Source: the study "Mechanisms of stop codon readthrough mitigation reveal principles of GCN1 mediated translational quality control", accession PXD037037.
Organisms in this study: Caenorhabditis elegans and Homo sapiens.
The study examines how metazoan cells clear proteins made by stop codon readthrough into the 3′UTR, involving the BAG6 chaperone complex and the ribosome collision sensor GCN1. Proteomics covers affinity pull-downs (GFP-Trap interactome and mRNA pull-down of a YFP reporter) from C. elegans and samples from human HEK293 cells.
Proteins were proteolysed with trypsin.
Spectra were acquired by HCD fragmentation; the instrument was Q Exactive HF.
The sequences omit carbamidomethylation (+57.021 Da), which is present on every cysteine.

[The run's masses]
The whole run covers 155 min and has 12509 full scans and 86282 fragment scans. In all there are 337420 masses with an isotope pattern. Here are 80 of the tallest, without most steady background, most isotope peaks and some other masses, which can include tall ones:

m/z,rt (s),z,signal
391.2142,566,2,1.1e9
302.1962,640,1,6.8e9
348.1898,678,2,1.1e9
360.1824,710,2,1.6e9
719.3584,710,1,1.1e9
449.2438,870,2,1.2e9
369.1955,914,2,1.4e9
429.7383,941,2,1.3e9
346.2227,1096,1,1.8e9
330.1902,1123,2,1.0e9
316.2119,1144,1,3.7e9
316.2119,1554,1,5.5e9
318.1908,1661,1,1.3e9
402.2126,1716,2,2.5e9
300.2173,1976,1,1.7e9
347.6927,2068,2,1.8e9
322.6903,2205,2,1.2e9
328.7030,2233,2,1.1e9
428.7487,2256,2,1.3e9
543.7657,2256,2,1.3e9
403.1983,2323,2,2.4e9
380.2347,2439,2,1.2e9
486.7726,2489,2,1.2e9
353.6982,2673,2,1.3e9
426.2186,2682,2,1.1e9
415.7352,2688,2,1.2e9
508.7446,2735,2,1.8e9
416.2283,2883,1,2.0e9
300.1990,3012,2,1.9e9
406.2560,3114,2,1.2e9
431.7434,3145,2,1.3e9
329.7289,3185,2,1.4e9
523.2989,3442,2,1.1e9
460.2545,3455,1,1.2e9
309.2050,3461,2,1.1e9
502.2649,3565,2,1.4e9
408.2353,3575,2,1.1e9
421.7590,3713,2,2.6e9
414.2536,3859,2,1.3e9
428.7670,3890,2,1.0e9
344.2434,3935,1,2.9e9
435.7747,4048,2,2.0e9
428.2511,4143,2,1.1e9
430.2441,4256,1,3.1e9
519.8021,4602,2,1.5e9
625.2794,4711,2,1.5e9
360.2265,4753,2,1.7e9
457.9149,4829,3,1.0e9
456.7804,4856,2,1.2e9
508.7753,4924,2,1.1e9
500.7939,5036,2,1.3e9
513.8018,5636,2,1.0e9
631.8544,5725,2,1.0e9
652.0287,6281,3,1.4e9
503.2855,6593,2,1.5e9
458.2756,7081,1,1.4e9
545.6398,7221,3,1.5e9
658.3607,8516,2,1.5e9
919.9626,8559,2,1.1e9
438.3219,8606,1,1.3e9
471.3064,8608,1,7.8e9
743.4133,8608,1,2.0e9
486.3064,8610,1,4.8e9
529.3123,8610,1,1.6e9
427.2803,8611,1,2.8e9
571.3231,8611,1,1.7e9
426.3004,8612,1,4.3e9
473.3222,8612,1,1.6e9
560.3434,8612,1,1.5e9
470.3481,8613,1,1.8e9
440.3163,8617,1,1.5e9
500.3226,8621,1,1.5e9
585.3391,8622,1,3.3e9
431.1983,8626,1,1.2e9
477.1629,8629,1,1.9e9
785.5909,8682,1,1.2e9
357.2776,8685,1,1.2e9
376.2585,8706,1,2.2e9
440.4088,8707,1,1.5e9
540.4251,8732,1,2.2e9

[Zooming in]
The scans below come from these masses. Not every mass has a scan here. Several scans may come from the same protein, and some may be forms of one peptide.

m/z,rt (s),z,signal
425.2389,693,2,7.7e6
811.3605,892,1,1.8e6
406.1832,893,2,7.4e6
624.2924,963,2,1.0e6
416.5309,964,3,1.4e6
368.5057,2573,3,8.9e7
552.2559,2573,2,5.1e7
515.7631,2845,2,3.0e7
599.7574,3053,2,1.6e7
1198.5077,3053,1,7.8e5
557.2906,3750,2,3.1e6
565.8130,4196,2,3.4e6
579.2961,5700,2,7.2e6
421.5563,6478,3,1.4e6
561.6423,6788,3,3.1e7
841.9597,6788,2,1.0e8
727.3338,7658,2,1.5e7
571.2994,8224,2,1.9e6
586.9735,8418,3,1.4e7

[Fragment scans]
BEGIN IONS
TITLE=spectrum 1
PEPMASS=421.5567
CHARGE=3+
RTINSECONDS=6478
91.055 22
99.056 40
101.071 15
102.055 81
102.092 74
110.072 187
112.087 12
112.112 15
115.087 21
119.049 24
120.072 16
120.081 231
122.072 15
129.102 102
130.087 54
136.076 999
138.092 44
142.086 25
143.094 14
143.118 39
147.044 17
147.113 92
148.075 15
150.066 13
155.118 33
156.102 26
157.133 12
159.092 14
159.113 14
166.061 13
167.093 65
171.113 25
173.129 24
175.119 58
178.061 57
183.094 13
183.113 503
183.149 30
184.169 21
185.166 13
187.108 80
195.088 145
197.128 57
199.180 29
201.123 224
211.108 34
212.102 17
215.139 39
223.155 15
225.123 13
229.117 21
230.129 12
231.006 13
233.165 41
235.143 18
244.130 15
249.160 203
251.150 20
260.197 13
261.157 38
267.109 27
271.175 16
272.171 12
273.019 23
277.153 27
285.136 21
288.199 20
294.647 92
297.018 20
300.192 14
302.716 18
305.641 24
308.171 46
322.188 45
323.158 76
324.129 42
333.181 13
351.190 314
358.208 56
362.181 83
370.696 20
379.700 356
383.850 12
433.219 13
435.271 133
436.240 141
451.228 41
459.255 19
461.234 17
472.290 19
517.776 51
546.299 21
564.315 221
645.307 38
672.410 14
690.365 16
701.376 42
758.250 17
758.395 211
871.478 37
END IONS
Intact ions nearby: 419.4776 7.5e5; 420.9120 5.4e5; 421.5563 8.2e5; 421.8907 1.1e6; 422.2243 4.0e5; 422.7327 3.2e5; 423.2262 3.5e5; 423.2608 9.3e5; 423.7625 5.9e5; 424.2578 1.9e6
Peptide matches: not identified

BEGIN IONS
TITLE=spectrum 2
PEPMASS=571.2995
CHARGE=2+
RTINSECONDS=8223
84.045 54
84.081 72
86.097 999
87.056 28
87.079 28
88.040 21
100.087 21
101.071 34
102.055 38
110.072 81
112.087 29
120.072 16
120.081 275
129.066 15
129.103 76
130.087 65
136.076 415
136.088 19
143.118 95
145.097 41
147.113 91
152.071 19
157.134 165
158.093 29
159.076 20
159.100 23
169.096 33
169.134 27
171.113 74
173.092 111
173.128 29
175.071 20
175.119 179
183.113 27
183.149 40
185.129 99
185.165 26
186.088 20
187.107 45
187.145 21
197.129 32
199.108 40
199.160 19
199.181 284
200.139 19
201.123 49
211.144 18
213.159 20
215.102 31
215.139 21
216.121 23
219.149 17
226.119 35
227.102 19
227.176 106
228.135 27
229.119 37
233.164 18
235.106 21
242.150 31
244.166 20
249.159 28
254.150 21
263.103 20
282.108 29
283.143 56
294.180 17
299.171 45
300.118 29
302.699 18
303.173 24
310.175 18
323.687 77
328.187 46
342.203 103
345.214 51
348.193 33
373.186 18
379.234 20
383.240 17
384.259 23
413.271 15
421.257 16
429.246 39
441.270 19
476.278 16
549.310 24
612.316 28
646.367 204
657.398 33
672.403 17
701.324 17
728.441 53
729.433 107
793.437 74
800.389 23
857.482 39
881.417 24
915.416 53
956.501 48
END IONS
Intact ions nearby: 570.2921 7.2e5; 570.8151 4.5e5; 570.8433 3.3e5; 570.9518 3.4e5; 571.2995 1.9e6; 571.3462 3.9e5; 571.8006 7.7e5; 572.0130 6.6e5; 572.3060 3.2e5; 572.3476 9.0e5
Peptide matches: unknown

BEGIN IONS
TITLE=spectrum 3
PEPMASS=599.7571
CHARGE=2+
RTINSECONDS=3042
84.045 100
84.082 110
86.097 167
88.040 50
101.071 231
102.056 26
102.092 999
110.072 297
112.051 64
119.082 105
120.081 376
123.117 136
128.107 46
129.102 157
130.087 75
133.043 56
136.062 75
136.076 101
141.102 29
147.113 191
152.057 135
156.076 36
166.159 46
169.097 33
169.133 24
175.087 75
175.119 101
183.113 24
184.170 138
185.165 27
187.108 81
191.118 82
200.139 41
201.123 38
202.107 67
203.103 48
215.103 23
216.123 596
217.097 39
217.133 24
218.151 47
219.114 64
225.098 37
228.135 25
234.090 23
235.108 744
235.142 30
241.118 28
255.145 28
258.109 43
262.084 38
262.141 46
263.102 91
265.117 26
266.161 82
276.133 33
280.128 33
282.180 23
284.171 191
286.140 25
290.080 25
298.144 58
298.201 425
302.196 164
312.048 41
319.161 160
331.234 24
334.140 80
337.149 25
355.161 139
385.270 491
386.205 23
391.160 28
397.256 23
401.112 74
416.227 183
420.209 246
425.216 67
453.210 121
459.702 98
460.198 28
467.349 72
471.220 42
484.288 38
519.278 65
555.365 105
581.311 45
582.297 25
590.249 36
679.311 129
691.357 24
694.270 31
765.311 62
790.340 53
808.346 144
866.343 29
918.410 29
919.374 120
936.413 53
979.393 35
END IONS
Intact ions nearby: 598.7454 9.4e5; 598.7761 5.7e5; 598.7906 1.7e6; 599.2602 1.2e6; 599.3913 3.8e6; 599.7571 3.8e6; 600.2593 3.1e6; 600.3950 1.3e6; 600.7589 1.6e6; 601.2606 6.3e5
Peptide matches:
* DFQECVTGDK [99%]
Identified fragments:
y1: 147.113
y2: 262.141
y3: 319.161
y4: 420.209
y5: 519.278
y6: 679.311
y7: 808.346
y8: 936.413
b2: 263.102
b3: 391.160
y1-H2O: 129.102
y1-NH3: 130.087
y7-H2O: 790.340
y8-H2O: 918.410
y8-H2O++: 459.702
y8-NH3++: 460.198
b8-H2O: 919.374
a1: 88.040
a2: 235.108
E-H2O immonium: 84.045
K-NH3 immonium: 84.082
Q immonium: 101.071
E immonium: 102.056
F immonium: 120.081
C(cam) immonium: 133.043

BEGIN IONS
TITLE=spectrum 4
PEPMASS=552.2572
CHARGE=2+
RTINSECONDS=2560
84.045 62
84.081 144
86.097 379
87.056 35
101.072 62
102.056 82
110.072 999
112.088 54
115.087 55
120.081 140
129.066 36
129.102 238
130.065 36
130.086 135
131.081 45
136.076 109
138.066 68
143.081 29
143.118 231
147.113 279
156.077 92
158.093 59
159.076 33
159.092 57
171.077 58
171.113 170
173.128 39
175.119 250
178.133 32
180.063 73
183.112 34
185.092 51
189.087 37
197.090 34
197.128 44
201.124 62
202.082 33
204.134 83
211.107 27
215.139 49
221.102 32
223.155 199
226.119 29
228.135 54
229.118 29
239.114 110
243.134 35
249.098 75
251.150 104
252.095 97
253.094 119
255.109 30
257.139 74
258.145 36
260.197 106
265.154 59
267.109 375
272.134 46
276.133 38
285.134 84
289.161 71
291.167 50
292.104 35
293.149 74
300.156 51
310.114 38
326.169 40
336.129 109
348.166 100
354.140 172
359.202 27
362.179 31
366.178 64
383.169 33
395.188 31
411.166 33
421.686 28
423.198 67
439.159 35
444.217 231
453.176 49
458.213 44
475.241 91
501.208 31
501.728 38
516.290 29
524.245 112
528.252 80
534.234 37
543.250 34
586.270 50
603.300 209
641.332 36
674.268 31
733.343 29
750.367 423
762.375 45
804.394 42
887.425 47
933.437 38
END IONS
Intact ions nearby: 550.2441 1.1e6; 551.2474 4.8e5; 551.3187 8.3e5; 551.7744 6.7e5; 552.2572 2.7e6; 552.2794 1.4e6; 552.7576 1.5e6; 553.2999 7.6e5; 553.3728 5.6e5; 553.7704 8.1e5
Peptide matches:
* TDHFQWNR [99%]
Identified fragments:
y1: 175.119
y2: 289.161
y3: 475.241
y4: 603.300
y5: 750.367
y6: 887.425
y6++: 444.217
y7++: 501.728
b3: 354.140
b4: 501.208
y1-NH3: 158.093
y2-NH3: 272.134
y3-NH3: 458.213
y4-NH3: 586.270
y5-NH3: 733.343
b3-H2O: 336.129
a2: 189.087
parent-H2O++: 543.250
Q-NH3 immonium: 84.045
N immonium: 87.056
Q immonium: 101.072
H immonium: 110.072
R-NH3 immonium: 112.088
F immonium: 120.081
W immonium: 159.092

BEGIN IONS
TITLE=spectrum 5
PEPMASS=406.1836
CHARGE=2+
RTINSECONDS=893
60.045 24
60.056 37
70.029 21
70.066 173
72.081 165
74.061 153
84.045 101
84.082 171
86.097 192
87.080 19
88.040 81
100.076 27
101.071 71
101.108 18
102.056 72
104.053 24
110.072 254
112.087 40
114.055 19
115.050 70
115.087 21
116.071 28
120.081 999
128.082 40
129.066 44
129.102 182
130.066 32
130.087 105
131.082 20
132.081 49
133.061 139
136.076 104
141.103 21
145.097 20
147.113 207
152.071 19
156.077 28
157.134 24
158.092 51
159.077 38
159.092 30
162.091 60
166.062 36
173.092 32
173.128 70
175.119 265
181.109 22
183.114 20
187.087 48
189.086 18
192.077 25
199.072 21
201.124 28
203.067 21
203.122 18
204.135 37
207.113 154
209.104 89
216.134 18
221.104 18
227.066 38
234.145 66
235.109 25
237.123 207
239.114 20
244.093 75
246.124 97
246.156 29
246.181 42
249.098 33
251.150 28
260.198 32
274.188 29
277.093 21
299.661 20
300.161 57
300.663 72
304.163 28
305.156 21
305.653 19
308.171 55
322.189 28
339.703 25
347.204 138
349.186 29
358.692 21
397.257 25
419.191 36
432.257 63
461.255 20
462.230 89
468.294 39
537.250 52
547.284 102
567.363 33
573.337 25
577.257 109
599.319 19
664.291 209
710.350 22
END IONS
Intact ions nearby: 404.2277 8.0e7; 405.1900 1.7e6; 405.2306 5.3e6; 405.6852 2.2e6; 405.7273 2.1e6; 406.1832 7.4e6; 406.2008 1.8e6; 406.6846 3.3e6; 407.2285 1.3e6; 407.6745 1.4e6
Peptide matches:
* FSDDTAR [90%]
Identified fragments:
y1: 175.119
y2: 246.156
y3: 347.204
y4: 462.230
y5: 577.257
y6: 664.291
b2: 235.109
y1-NH3: 158.092
a2: 207.113
S immonium: 60.045
T immonium: 74.061
D immonium: 88.040
R-NH3 immonium: 112.087
F immonium: 120.081

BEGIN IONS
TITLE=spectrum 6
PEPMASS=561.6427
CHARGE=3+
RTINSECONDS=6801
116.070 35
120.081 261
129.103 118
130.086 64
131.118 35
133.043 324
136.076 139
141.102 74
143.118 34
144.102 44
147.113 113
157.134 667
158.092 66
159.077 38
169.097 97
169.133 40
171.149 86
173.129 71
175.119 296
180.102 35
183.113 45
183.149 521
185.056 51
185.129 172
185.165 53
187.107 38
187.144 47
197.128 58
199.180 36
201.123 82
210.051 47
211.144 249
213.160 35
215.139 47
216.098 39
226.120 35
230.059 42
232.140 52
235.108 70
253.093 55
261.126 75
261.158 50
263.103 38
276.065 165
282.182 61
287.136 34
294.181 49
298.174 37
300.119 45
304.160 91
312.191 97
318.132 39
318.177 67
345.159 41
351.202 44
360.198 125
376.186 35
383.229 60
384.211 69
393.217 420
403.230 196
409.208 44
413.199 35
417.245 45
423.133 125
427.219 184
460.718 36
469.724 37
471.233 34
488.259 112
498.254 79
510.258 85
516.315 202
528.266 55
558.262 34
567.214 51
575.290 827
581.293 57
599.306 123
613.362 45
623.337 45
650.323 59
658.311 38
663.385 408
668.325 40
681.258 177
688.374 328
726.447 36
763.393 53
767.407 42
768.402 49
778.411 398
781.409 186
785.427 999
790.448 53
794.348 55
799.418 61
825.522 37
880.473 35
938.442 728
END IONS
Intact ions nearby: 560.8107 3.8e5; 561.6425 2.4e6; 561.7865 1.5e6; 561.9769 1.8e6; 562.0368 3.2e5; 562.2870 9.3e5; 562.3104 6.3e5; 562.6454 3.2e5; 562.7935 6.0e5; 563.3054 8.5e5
Peptide matches:
* APITDTLSVPLSQQGR [99%]
Identified fragments:
y1: 175.119
y2: 232.140
y3: 360.198
y4: 488.259
y5: 575.290
y6: 688.374
y7: 785.427
y7++: 393.217
b2: 169.097
b3: 282.182
b4: 383.229
b5: 498.254
b6: 599.306
b8: 799.418
y1-NH3: 158.092
y4-NH3: 471.233
y5-NH3: 558.262
y7-NH3: 768.402
y7-H2O++: 384.211
b6-H2O: 581.293
b8-H2O: 781.409
b9-H2O: 880.473
a2: 141.102
int. PIT-H2O: 294.181
int. PLS: 298.174
int. TDT-H2O: 300.119
int. PIT: 312.191
int. TDT: 318.132
int. PITD: 427.219
int. PITDT: 528.266

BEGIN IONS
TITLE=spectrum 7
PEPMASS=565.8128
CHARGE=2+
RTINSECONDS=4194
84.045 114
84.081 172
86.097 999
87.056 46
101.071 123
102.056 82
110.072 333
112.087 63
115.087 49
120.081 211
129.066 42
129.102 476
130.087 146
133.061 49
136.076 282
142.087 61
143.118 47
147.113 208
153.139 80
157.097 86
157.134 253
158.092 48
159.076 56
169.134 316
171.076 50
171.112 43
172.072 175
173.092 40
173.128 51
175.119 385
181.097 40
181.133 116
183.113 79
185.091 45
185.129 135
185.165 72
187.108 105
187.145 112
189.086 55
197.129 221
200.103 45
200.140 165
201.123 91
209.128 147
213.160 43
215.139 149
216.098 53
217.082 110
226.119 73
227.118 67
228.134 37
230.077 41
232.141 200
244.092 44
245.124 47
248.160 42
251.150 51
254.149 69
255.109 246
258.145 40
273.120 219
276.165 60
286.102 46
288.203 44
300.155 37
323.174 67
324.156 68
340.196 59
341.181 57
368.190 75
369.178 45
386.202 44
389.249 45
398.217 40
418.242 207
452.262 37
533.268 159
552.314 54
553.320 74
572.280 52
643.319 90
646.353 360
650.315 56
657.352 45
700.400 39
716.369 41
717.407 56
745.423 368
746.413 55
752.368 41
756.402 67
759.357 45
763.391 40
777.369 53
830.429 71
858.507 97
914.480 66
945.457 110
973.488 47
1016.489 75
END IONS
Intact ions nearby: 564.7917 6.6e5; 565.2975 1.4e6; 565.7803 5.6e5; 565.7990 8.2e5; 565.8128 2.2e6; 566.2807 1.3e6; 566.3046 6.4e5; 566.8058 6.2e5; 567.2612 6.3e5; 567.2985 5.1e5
Peptide matches:
* GNTLVIDATAR [99%]
Identified fragments:
y1: 175.119
y4: 418.242
y5: 533.268
y6: 646.353
y7: 745.423
y8: 858.507
b2: 172.072
b3: 273.120
b4: 386.202
y1-NH3: 158.092
b3-H2O: 255.109
b4-H2O: 368.190
b4-NH3: 369.178
a3: 245.124
int. IDA: 300.155
L/I immonium: 86.097
N immonium: 87.056
R-NH3 immonium: 112.087

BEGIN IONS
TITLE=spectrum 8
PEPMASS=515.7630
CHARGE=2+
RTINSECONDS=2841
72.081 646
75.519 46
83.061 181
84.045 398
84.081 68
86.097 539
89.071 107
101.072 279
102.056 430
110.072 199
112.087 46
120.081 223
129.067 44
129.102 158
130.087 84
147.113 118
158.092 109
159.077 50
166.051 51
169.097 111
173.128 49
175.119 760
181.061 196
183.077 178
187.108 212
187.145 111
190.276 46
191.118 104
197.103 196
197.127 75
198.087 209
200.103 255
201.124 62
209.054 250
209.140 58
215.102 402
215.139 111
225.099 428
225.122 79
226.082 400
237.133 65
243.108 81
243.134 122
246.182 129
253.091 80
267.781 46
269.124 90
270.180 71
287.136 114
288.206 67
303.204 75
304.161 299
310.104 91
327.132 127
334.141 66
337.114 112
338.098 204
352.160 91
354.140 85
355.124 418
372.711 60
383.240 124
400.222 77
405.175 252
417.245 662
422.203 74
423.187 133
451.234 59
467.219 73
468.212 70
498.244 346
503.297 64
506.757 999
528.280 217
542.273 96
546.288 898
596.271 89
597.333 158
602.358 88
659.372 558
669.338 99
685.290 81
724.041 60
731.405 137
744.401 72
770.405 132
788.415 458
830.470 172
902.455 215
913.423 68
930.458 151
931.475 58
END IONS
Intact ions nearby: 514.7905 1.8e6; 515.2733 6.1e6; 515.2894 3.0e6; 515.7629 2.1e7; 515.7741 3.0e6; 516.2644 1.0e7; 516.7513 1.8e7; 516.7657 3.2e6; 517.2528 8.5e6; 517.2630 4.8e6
Peptide matches:
* QNELEIER [99%]
Identified fragments:
y1: 175.119
y2: 304.161
y3: 417.245
y4: 546.288
y5: 659.372
y6: 788.415
y7: 902.455
b2: 243.108
y1-NH3: 158.092
y2-NH3: 287.136
y3-NH3: 400.222
y4-H2O: 528.280
y6-H2O: 770.405
b2-H2O: 225.099
b2-NH3: 226.082
b3-H2O: 354.140
b3-NH3: 355.124
b4-NH3: 468.212
b5-H2O: 596.271
a1: 101.072
parent-H2O++: 506.757
int. EL-CO: 215.139
int. EL-H2O: 225.122
int. EL: 243.134
E-H2O immonium: 84.045
L/I immonium: 86.097
E immonium: 102.056
R-NH3 immonium: 112.087
Probably mixed in: AQVEVSQIR, 2+, precursor 515.29. Ions: b2 200.103, y4 503.297, y5 602.358, y6 731.405, y7 830.470

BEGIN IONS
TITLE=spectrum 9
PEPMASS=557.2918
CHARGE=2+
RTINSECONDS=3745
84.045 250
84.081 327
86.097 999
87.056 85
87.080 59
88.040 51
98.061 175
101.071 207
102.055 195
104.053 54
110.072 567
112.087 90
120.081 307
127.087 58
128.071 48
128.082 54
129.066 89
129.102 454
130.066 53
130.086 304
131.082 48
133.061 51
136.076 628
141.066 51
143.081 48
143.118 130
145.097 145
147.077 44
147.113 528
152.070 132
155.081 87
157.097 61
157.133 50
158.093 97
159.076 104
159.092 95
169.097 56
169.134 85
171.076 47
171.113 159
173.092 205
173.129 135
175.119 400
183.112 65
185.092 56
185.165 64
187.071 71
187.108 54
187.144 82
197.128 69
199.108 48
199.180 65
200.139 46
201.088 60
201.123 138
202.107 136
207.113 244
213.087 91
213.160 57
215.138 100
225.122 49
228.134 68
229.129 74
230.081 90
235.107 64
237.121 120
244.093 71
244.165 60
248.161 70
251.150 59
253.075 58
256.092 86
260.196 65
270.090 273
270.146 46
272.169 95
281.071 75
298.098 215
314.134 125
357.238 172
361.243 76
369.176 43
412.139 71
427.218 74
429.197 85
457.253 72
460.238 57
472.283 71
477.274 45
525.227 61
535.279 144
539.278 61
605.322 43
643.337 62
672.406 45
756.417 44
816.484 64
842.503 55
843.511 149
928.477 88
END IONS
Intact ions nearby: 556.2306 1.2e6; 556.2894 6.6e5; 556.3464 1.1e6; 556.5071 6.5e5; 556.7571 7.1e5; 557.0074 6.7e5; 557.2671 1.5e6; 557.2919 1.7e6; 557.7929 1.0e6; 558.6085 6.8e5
Peptide matches:
* CHNLIDTLK [90%]
Identified fragments:
y1: 147.113
y2: 260.196
y3: 361.243
y7: 816.484
y8++: 477.274
b2: 298.098
b3: 412.139
b4: 525.227
y1-H2O: 129.102
y1-NH3: 130.086
K-NH3 immonium: 84.081
L/I immonium: 86.097
N immonium: 87.056
D immonium: 88.040
H immonium: 110.072

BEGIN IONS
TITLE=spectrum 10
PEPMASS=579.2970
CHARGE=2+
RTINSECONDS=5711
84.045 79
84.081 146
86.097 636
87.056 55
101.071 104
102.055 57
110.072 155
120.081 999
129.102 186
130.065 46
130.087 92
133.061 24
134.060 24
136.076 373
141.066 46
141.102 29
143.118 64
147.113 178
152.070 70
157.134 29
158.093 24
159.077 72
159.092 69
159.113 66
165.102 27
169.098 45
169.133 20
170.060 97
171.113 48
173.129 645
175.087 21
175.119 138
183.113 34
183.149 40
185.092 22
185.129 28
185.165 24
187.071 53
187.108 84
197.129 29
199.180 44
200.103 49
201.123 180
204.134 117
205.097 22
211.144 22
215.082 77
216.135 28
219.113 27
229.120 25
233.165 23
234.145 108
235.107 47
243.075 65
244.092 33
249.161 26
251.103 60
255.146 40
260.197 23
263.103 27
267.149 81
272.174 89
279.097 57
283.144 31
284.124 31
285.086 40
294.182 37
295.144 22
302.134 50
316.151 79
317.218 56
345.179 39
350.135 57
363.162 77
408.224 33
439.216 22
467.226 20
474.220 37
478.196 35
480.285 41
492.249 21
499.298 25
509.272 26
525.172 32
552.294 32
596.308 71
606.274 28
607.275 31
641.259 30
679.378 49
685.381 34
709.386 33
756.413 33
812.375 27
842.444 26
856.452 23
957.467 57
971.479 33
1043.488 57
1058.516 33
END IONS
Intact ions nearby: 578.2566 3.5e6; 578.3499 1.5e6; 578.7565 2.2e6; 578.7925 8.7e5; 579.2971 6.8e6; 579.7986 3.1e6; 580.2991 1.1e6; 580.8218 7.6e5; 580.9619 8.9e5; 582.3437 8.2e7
Peptide matches:
* VSDFISTNFK [99%]
Identified fragments:
y1: 147.113
y2: 294.182
y3: 408.224
y4: 509.272
y5: 596.308
y6: 709.386
y7: 856.452
y8: 971.479
y9: 1058.516
b2: 187.108
b3: 302.134
y1-H2O: 129.102
y1-NH3: 130.087
y4-NH3: 492.249
b2-H2O: 169.098
b3-H2O: 284.124
a2: 159.113
int. SDF: 350.135
K-NH3 immonium: 84.081
L/I immonium: 86.097
N immonium: 87.056
F immonium: 120.081

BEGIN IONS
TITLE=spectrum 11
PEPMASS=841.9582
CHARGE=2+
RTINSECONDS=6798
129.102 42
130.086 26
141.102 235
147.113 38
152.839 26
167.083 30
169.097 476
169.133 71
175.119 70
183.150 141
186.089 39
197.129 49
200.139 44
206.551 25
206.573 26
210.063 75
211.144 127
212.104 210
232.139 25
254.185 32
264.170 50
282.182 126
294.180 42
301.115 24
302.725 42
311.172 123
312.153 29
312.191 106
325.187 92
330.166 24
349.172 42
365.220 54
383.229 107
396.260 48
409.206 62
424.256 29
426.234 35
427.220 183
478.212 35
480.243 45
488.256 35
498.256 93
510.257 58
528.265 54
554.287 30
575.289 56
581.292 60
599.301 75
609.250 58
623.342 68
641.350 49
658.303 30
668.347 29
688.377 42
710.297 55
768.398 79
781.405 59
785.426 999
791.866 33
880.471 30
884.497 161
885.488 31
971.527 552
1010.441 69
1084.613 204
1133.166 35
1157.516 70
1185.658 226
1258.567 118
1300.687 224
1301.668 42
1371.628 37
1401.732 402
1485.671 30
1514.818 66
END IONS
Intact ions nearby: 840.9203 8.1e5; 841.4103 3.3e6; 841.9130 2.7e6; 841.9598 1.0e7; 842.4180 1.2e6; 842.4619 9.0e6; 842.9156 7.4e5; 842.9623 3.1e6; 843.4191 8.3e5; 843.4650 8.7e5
Same neutral mass as scan 6, in a different charge state and at about the same time. Shared peaks include that scan's b5, b6, y1, y2, y4, y5, y6 and y7.
Peptide matches:
* APITDTLSVPLSQQGR [99%]
Identified fragments:
y1: 175.119
y2: 232.139
y4: 488.256
y5: 575.289
y6: 688.377
y7: 785.426
y8: 884.497
y9: 971.527
y10: 1084.613
y11: 1185.658
y12: 1300.687
y13: 1401.732
y14: 1514.818
b2: 169.097
b3: 282.182
b4: 383.229
b5: 498.256
b6: 599.301
y7-NH3: 768.398
b3-H2O: 264.170
b4-H2O: 365.220
b5-H2O: 480.243
b6-H2O: 581.292
b8-H2O: 781.405
b9-H2O: 880.471
a2: 141.102
a3: 254.185
int. VP-CO: 169.133
int. PI-CO: 183.150
int. QG: 186.089
int. VP: 197.129
int. PI: 211.144
int. PIT-H2O: 294.180
int. ITD-H2O: 312.153
int. PIT: 312.191
int. ITD: 330.166
int. PLSQ: 426.234
int. PITD: 427.220
int. PITDT: 528.265
int. PITDTL: 641.350

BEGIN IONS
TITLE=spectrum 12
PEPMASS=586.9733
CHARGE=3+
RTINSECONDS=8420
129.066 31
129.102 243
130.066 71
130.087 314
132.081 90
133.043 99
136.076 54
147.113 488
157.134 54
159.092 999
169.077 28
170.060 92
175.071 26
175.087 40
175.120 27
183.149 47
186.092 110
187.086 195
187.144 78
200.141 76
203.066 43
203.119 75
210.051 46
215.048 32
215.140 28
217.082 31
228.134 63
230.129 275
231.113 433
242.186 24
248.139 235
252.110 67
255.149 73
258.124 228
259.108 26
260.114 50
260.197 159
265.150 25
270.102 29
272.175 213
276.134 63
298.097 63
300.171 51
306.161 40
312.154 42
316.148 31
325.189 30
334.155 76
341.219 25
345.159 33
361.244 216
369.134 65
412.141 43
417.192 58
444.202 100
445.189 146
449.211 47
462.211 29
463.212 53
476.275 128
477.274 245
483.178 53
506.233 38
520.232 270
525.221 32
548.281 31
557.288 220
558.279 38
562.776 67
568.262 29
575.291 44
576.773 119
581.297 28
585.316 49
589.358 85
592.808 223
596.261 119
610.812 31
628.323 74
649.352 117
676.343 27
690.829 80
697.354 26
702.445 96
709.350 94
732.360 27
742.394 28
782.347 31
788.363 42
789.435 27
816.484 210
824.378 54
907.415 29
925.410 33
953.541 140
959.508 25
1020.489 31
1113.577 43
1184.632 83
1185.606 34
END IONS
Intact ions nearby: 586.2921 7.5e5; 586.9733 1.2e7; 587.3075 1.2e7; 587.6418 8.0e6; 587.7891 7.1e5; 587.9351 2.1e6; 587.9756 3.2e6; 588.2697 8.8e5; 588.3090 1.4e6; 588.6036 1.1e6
Compared with scan 9, this peptide measures about 645.33 Da heavier. Recurring here: scan 9's y1, y2, y3, y7 and y8++.
Peptide matches:
* QFWIACHNLIDTLK [99%]
Identified fragments:
y1: 147.113
y2: 260.197
y3: 361.244
y4: 476.275
y5: 589.358
y6: 702.445
y7: 816.484
y8: 953.541
y8++: 477.274
y9: 1113.577
y9++: 557.288
y10: 1184.632
y10++: 592.808
y11++: 649.352
y12++: 742.394
b2: 276.134
b3: 462.211
b4: 575.291
y1-H2O: 129.102
y1-NH3: 130.087
y2-H2O: 242.186
y4-NH3++: 230.129
y9-H2O++: 548.281
b2-H2O: 258.124
b2-NH3: 259.108
b3-H2O: 444.202
b3-NH3: 445.189
b4-NH3: 558.279
b5-H2O: 628.323
b6-H2O: 788.363
b7-H2O: 925.410
b7-H2O++: 463.212
b8-H2O++: 520.232
b9-H2O++: 576.773
b11-H2O++: 690.829
a2: 248.139
parent-NH3+++: 581.297
int. TL-CO: 187.144
int. NL-CO: 200.141
int. TL: 215.140
int. DT: 217.082
int. NL: 228.134
int. HN: 252.110
int. CH-CO: 270.102
int. WI-CO: 272.175
int. CH: 298.097
int. WI: 300.171
int. FW-CO: 306.161
int. FW: 334.155
int. NLI: 341.219
int. IAC: 345.159
int. ACH: 369.134
int. CHN: 412.141
int. ACHN: 483.178
int. CHNL: 525.221
C(cam) immonium: 133.043
W immonium: 159.092

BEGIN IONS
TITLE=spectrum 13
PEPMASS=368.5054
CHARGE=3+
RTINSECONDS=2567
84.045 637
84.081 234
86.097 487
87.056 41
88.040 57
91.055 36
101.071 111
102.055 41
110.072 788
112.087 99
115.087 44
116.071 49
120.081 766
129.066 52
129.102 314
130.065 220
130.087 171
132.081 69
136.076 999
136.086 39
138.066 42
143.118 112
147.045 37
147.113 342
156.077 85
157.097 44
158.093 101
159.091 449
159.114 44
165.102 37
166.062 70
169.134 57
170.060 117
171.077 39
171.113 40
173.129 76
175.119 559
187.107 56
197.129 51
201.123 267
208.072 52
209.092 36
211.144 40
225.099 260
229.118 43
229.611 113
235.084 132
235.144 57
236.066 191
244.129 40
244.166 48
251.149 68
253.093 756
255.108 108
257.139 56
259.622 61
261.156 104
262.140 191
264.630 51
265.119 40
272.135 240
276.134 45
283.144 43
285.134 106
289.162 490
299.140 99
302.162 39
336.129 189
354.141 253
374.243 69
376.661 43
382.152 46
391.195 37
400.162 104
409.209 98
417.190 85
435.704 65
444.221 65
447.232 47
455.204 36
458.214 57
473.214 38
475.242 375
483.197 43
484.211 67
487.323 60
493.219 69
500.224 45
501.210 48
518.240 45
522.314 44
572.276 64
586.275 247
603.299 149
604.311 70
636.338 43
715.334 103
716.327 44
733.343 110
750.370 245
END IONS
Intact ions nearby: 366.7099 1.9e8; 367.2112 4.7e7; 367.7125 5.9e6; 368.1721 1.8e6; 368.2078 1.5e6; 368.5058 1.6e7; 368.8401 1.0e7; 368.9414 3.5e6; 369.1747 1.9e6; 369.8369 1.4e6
The same neutral mass as scan 4, at another charge and at about the same time. Shared peaks include scan 4's b3, b4, y1, y2, y3, y4, y5 and y6++.
Peptide matches:
* TDHFQWNR [99%]
Identified fragments:
y1: 175.119
y2: 289.162
y3: 475.242
y4: 603.299
y5: 750.370
y6++: 444.221
b3: 354.141
b4: 501.210
y1-NH3: 158.093
y2-NH3: 272.135
y3-NH3: 458.214
y3-NH3++: 229.611
y4-NH3: 586.275
y5-NH3: 733.343
y6-NH3++: 435.704
y7-NH3++: 493.219
b3-H2O: 336.129
b4-H2O: 483.197
a4: 473.214
int. DHF: 400.162
Q-NH3 immonium: 84.045
N immonium: 87.056
D immonium: 88.040
Q immonium: 101.071
H immonium: 110.072
R-NH3 immonium: 112.087
F immonium: 120.081
W immonium: 159.091

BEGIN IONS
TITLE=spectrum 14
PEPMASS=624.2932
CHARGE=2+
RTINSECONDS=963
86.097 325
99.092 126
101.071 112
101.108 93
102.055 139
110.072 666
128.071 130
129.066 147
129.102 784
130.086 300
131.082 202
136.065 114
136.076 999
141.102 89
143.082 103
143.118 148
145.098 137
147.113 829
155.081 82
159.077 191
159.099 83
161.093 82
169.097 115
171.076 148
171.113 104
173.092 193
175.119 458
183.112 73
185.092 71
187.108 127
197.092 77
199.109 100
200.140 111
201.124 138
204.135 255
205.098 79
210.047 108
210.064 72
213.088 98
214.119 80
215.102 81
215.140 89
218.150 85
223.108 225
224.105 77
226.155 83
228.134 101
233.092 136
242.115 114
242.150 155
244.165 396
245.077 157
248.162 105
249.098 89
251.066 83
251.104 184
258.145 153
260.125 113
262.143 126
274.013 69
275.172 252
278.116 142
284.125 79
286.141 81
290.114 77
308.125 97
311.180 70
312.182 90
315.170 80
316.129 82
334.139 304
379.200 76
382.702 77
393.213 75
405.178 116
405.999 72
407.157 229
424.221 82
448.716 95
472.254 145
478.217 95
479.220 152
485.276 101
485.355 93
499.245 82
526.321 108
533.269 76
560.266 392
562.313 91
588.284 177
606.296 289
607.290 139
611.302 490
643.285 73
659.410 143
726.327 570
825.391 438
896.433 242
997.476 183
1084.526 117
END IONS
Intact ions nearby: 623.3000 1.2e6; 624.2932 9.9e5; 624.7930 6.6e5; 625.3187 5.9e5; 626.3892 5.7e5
Peptide matches:
* YSTAVDGNQHR [99%]
Identified fragments:
y1: 175.119
y2: 312.182
y5: 611.302
y6: 726.327
y7: 825.391
y8: 896.433
y8++: 448.716
y9: 997.476
y9++: 499.245
y10: 1084.526
b2: 251.104
b2-H2O: 233.092
b3-H2O: 334.139
b4-H2O: 405.178
a2: 223.108
int. STA-H2O: 242.115
int. STA: 260.125
int. AVD: 286.141
Q immonium: 101.071
H immonium: 110.072
Y immonium: 136.076

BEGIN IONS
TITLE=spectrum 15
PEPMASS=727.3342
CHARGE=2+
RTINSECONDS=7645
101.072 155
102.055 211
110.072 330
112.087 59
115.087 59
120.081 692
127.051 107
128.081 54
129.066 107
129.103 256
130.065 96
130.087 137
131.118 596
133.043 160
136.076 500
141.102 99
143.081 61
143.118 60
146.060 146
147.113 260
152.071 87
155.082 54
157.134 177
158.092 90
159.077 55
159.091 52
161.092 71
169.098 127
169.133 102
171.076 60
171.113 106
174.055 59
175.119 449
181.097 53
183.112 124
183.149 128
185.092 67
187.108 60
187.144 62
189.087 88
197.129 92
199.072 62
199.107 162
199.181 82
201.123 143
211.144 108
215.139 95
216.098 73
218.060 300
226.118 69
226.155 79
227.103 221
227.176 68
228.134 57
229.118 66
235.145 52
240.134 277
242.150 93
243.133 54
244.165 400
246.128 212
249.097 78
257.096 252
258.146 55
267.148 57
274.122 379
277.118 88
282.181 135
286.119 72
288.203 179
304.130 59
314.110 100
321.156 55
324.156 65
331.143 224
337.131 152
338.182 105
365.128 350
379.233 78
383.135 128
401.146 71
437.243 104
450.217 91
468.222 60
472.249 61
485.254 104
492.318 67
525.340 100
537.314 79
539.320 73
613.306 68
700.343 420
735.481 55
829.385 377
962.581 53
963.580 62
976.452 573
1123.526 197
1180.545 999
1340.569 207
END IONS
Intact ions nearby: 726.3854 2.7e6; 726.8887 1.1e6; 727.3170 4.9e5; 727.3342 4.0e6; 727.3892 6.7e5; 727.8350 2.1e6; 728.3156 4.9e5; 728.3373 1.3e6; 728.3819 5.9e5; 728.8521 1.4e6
Peptide matches:
* ICGFFESQFYR [99%]
Identified fragments:
y1: 175.119
y2: 338.182
y3: 485.254
y4: 613.306
y5: 700.343
y6: 829.385
y7: 976.452
y8: 1123.526
y9: 1180.545
y10: 1340.569
b2: 274.122
b3: 331.143
y1-NH3: 158.092
y2-NH3: 321.156
y3-NH3: 468.222
a2: 246.128
int. CGF: 365.128
Q immonium: 101.072
E immonium: 102.055
R-NH3 immonium: 112.087
F immonium: 120.081
C(cam) immonium: 133.043
Y immonium: 136.076

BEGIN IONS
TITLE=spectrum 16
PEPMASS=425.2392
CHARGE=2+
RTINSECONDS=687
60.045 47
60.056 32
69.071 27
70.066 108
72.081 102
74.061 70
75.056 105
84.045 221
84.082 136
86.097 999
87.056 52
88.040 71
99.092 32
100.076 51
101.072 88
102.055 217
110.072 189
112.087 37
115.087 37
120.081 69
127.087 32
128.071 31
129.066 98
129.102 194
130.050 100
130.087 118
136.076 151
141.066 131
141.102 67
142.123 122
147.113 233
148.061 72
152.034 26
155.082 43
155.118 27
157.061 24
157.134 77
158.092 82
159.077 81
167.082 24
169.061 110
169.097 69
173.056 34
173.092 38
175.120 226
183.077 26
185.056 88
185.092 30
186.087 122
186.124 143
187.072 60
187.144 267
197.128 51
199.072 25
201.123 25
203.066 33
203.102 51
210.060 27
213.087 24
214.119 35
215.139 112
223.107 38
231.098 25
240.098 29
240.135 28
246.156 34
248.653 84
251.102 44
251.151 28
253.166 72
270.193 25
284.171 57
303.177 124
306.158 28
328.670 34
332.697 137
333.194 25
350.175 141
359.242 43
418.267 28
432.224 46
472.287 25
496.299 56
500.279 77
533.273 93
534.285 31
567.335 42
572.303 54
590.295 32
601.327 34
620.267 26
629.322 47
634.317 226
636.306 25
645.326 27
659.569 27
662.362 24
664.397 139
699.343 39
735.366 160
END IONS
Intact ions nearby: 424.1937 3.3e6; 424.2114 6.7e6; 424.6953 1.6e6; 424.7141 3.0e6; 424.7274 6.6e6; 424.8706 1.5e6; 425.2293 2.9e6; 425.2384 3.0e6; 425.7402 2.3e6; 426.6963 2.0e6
Peptide matches:
* GQPAHLAR [99%]
Identified fragments:
y1: 175.120
y2: 246.156
y3: 359.242
y4: 496.299
y4++: 248.653
y5: 567.335
y5++: 284.171
y6: 664.397
y6++: 332.697
b2: 186.087
b2-NH3: 169.061
a2: 158.092
int. PAH: 306.158
P immonium: 70.066
Q-NH3 immonium: 84.045
L/I immonium: 86.097
Q immonium: 101.072
H immonium: 110.072
R-NH3 immonium: 112.087

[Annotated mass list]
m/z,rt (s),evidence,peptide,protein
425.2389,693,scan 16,GQPAHLAR,immt-1 (or a close relative)
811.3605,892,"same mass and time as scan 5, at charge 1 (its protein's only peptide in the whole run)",FSDDTAR,hpl-2 (rests on one peptide)
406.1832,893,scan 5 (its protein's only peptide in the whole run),FSDDTAR,hpl-2 (rests on one peptide)
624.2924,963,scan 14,YSTAVDGNQHR,unc-40
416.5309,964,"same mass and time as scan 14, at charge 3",YSTAVDGNQHR,unc-40
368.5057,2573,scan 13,TDHFQWNR,nduf-5
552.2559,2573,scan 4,TDHFQWNR,nduf-5
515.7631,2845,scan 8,QNELEIER,immt-1
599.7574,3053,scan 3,DFQECVTGDK,nduf-5
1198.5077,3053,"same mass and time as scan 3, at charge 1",DFQECVTGDK,nduf-5
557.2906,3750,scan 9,CHNLIDTLK,immt-1
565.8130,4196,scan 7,GNTLVIDATAR,unc-40
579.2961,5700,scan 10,VSDFISTNFK,ptr-8
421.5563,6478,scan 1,unlabelled,-
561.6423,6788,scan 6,APITDTLSVPLSQQGR,nduf-5
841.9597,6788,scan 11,APITDTLSVPLSQQGR,nduf-5
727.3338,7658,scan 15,ICGFFESQFYR,nduf-5
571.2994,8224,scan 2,unlabelled,-
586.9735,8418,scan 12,QFWIACHNLIDTLK,immt-1

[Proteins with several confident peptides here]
- Scans 3, 4, 6, 11, 13 and 15: 4 peptides of NADH dehydrogenase [ubiquinone] iron-sulfur protein 5 (nduf-5, Q9N3D9). These scans cover residues 20-46, 66-75 and 112-119 of its 121 residues.
- Scans 7 and 14: 2 peptides of Netrin receptor unc-40 (unc-40, G5EF96). These scans cover residues 681-691 and 885-895 of its 1415 residues.
- Scans 8, 9, 12 and 16: 4 peptides of MICOS complex subunit MIC60-1 (immt-1, Q22505). These scans cover residues 389-396, 487-500 and 640-647 of its 679 residues. 1 of the peptides could also come from a close relative.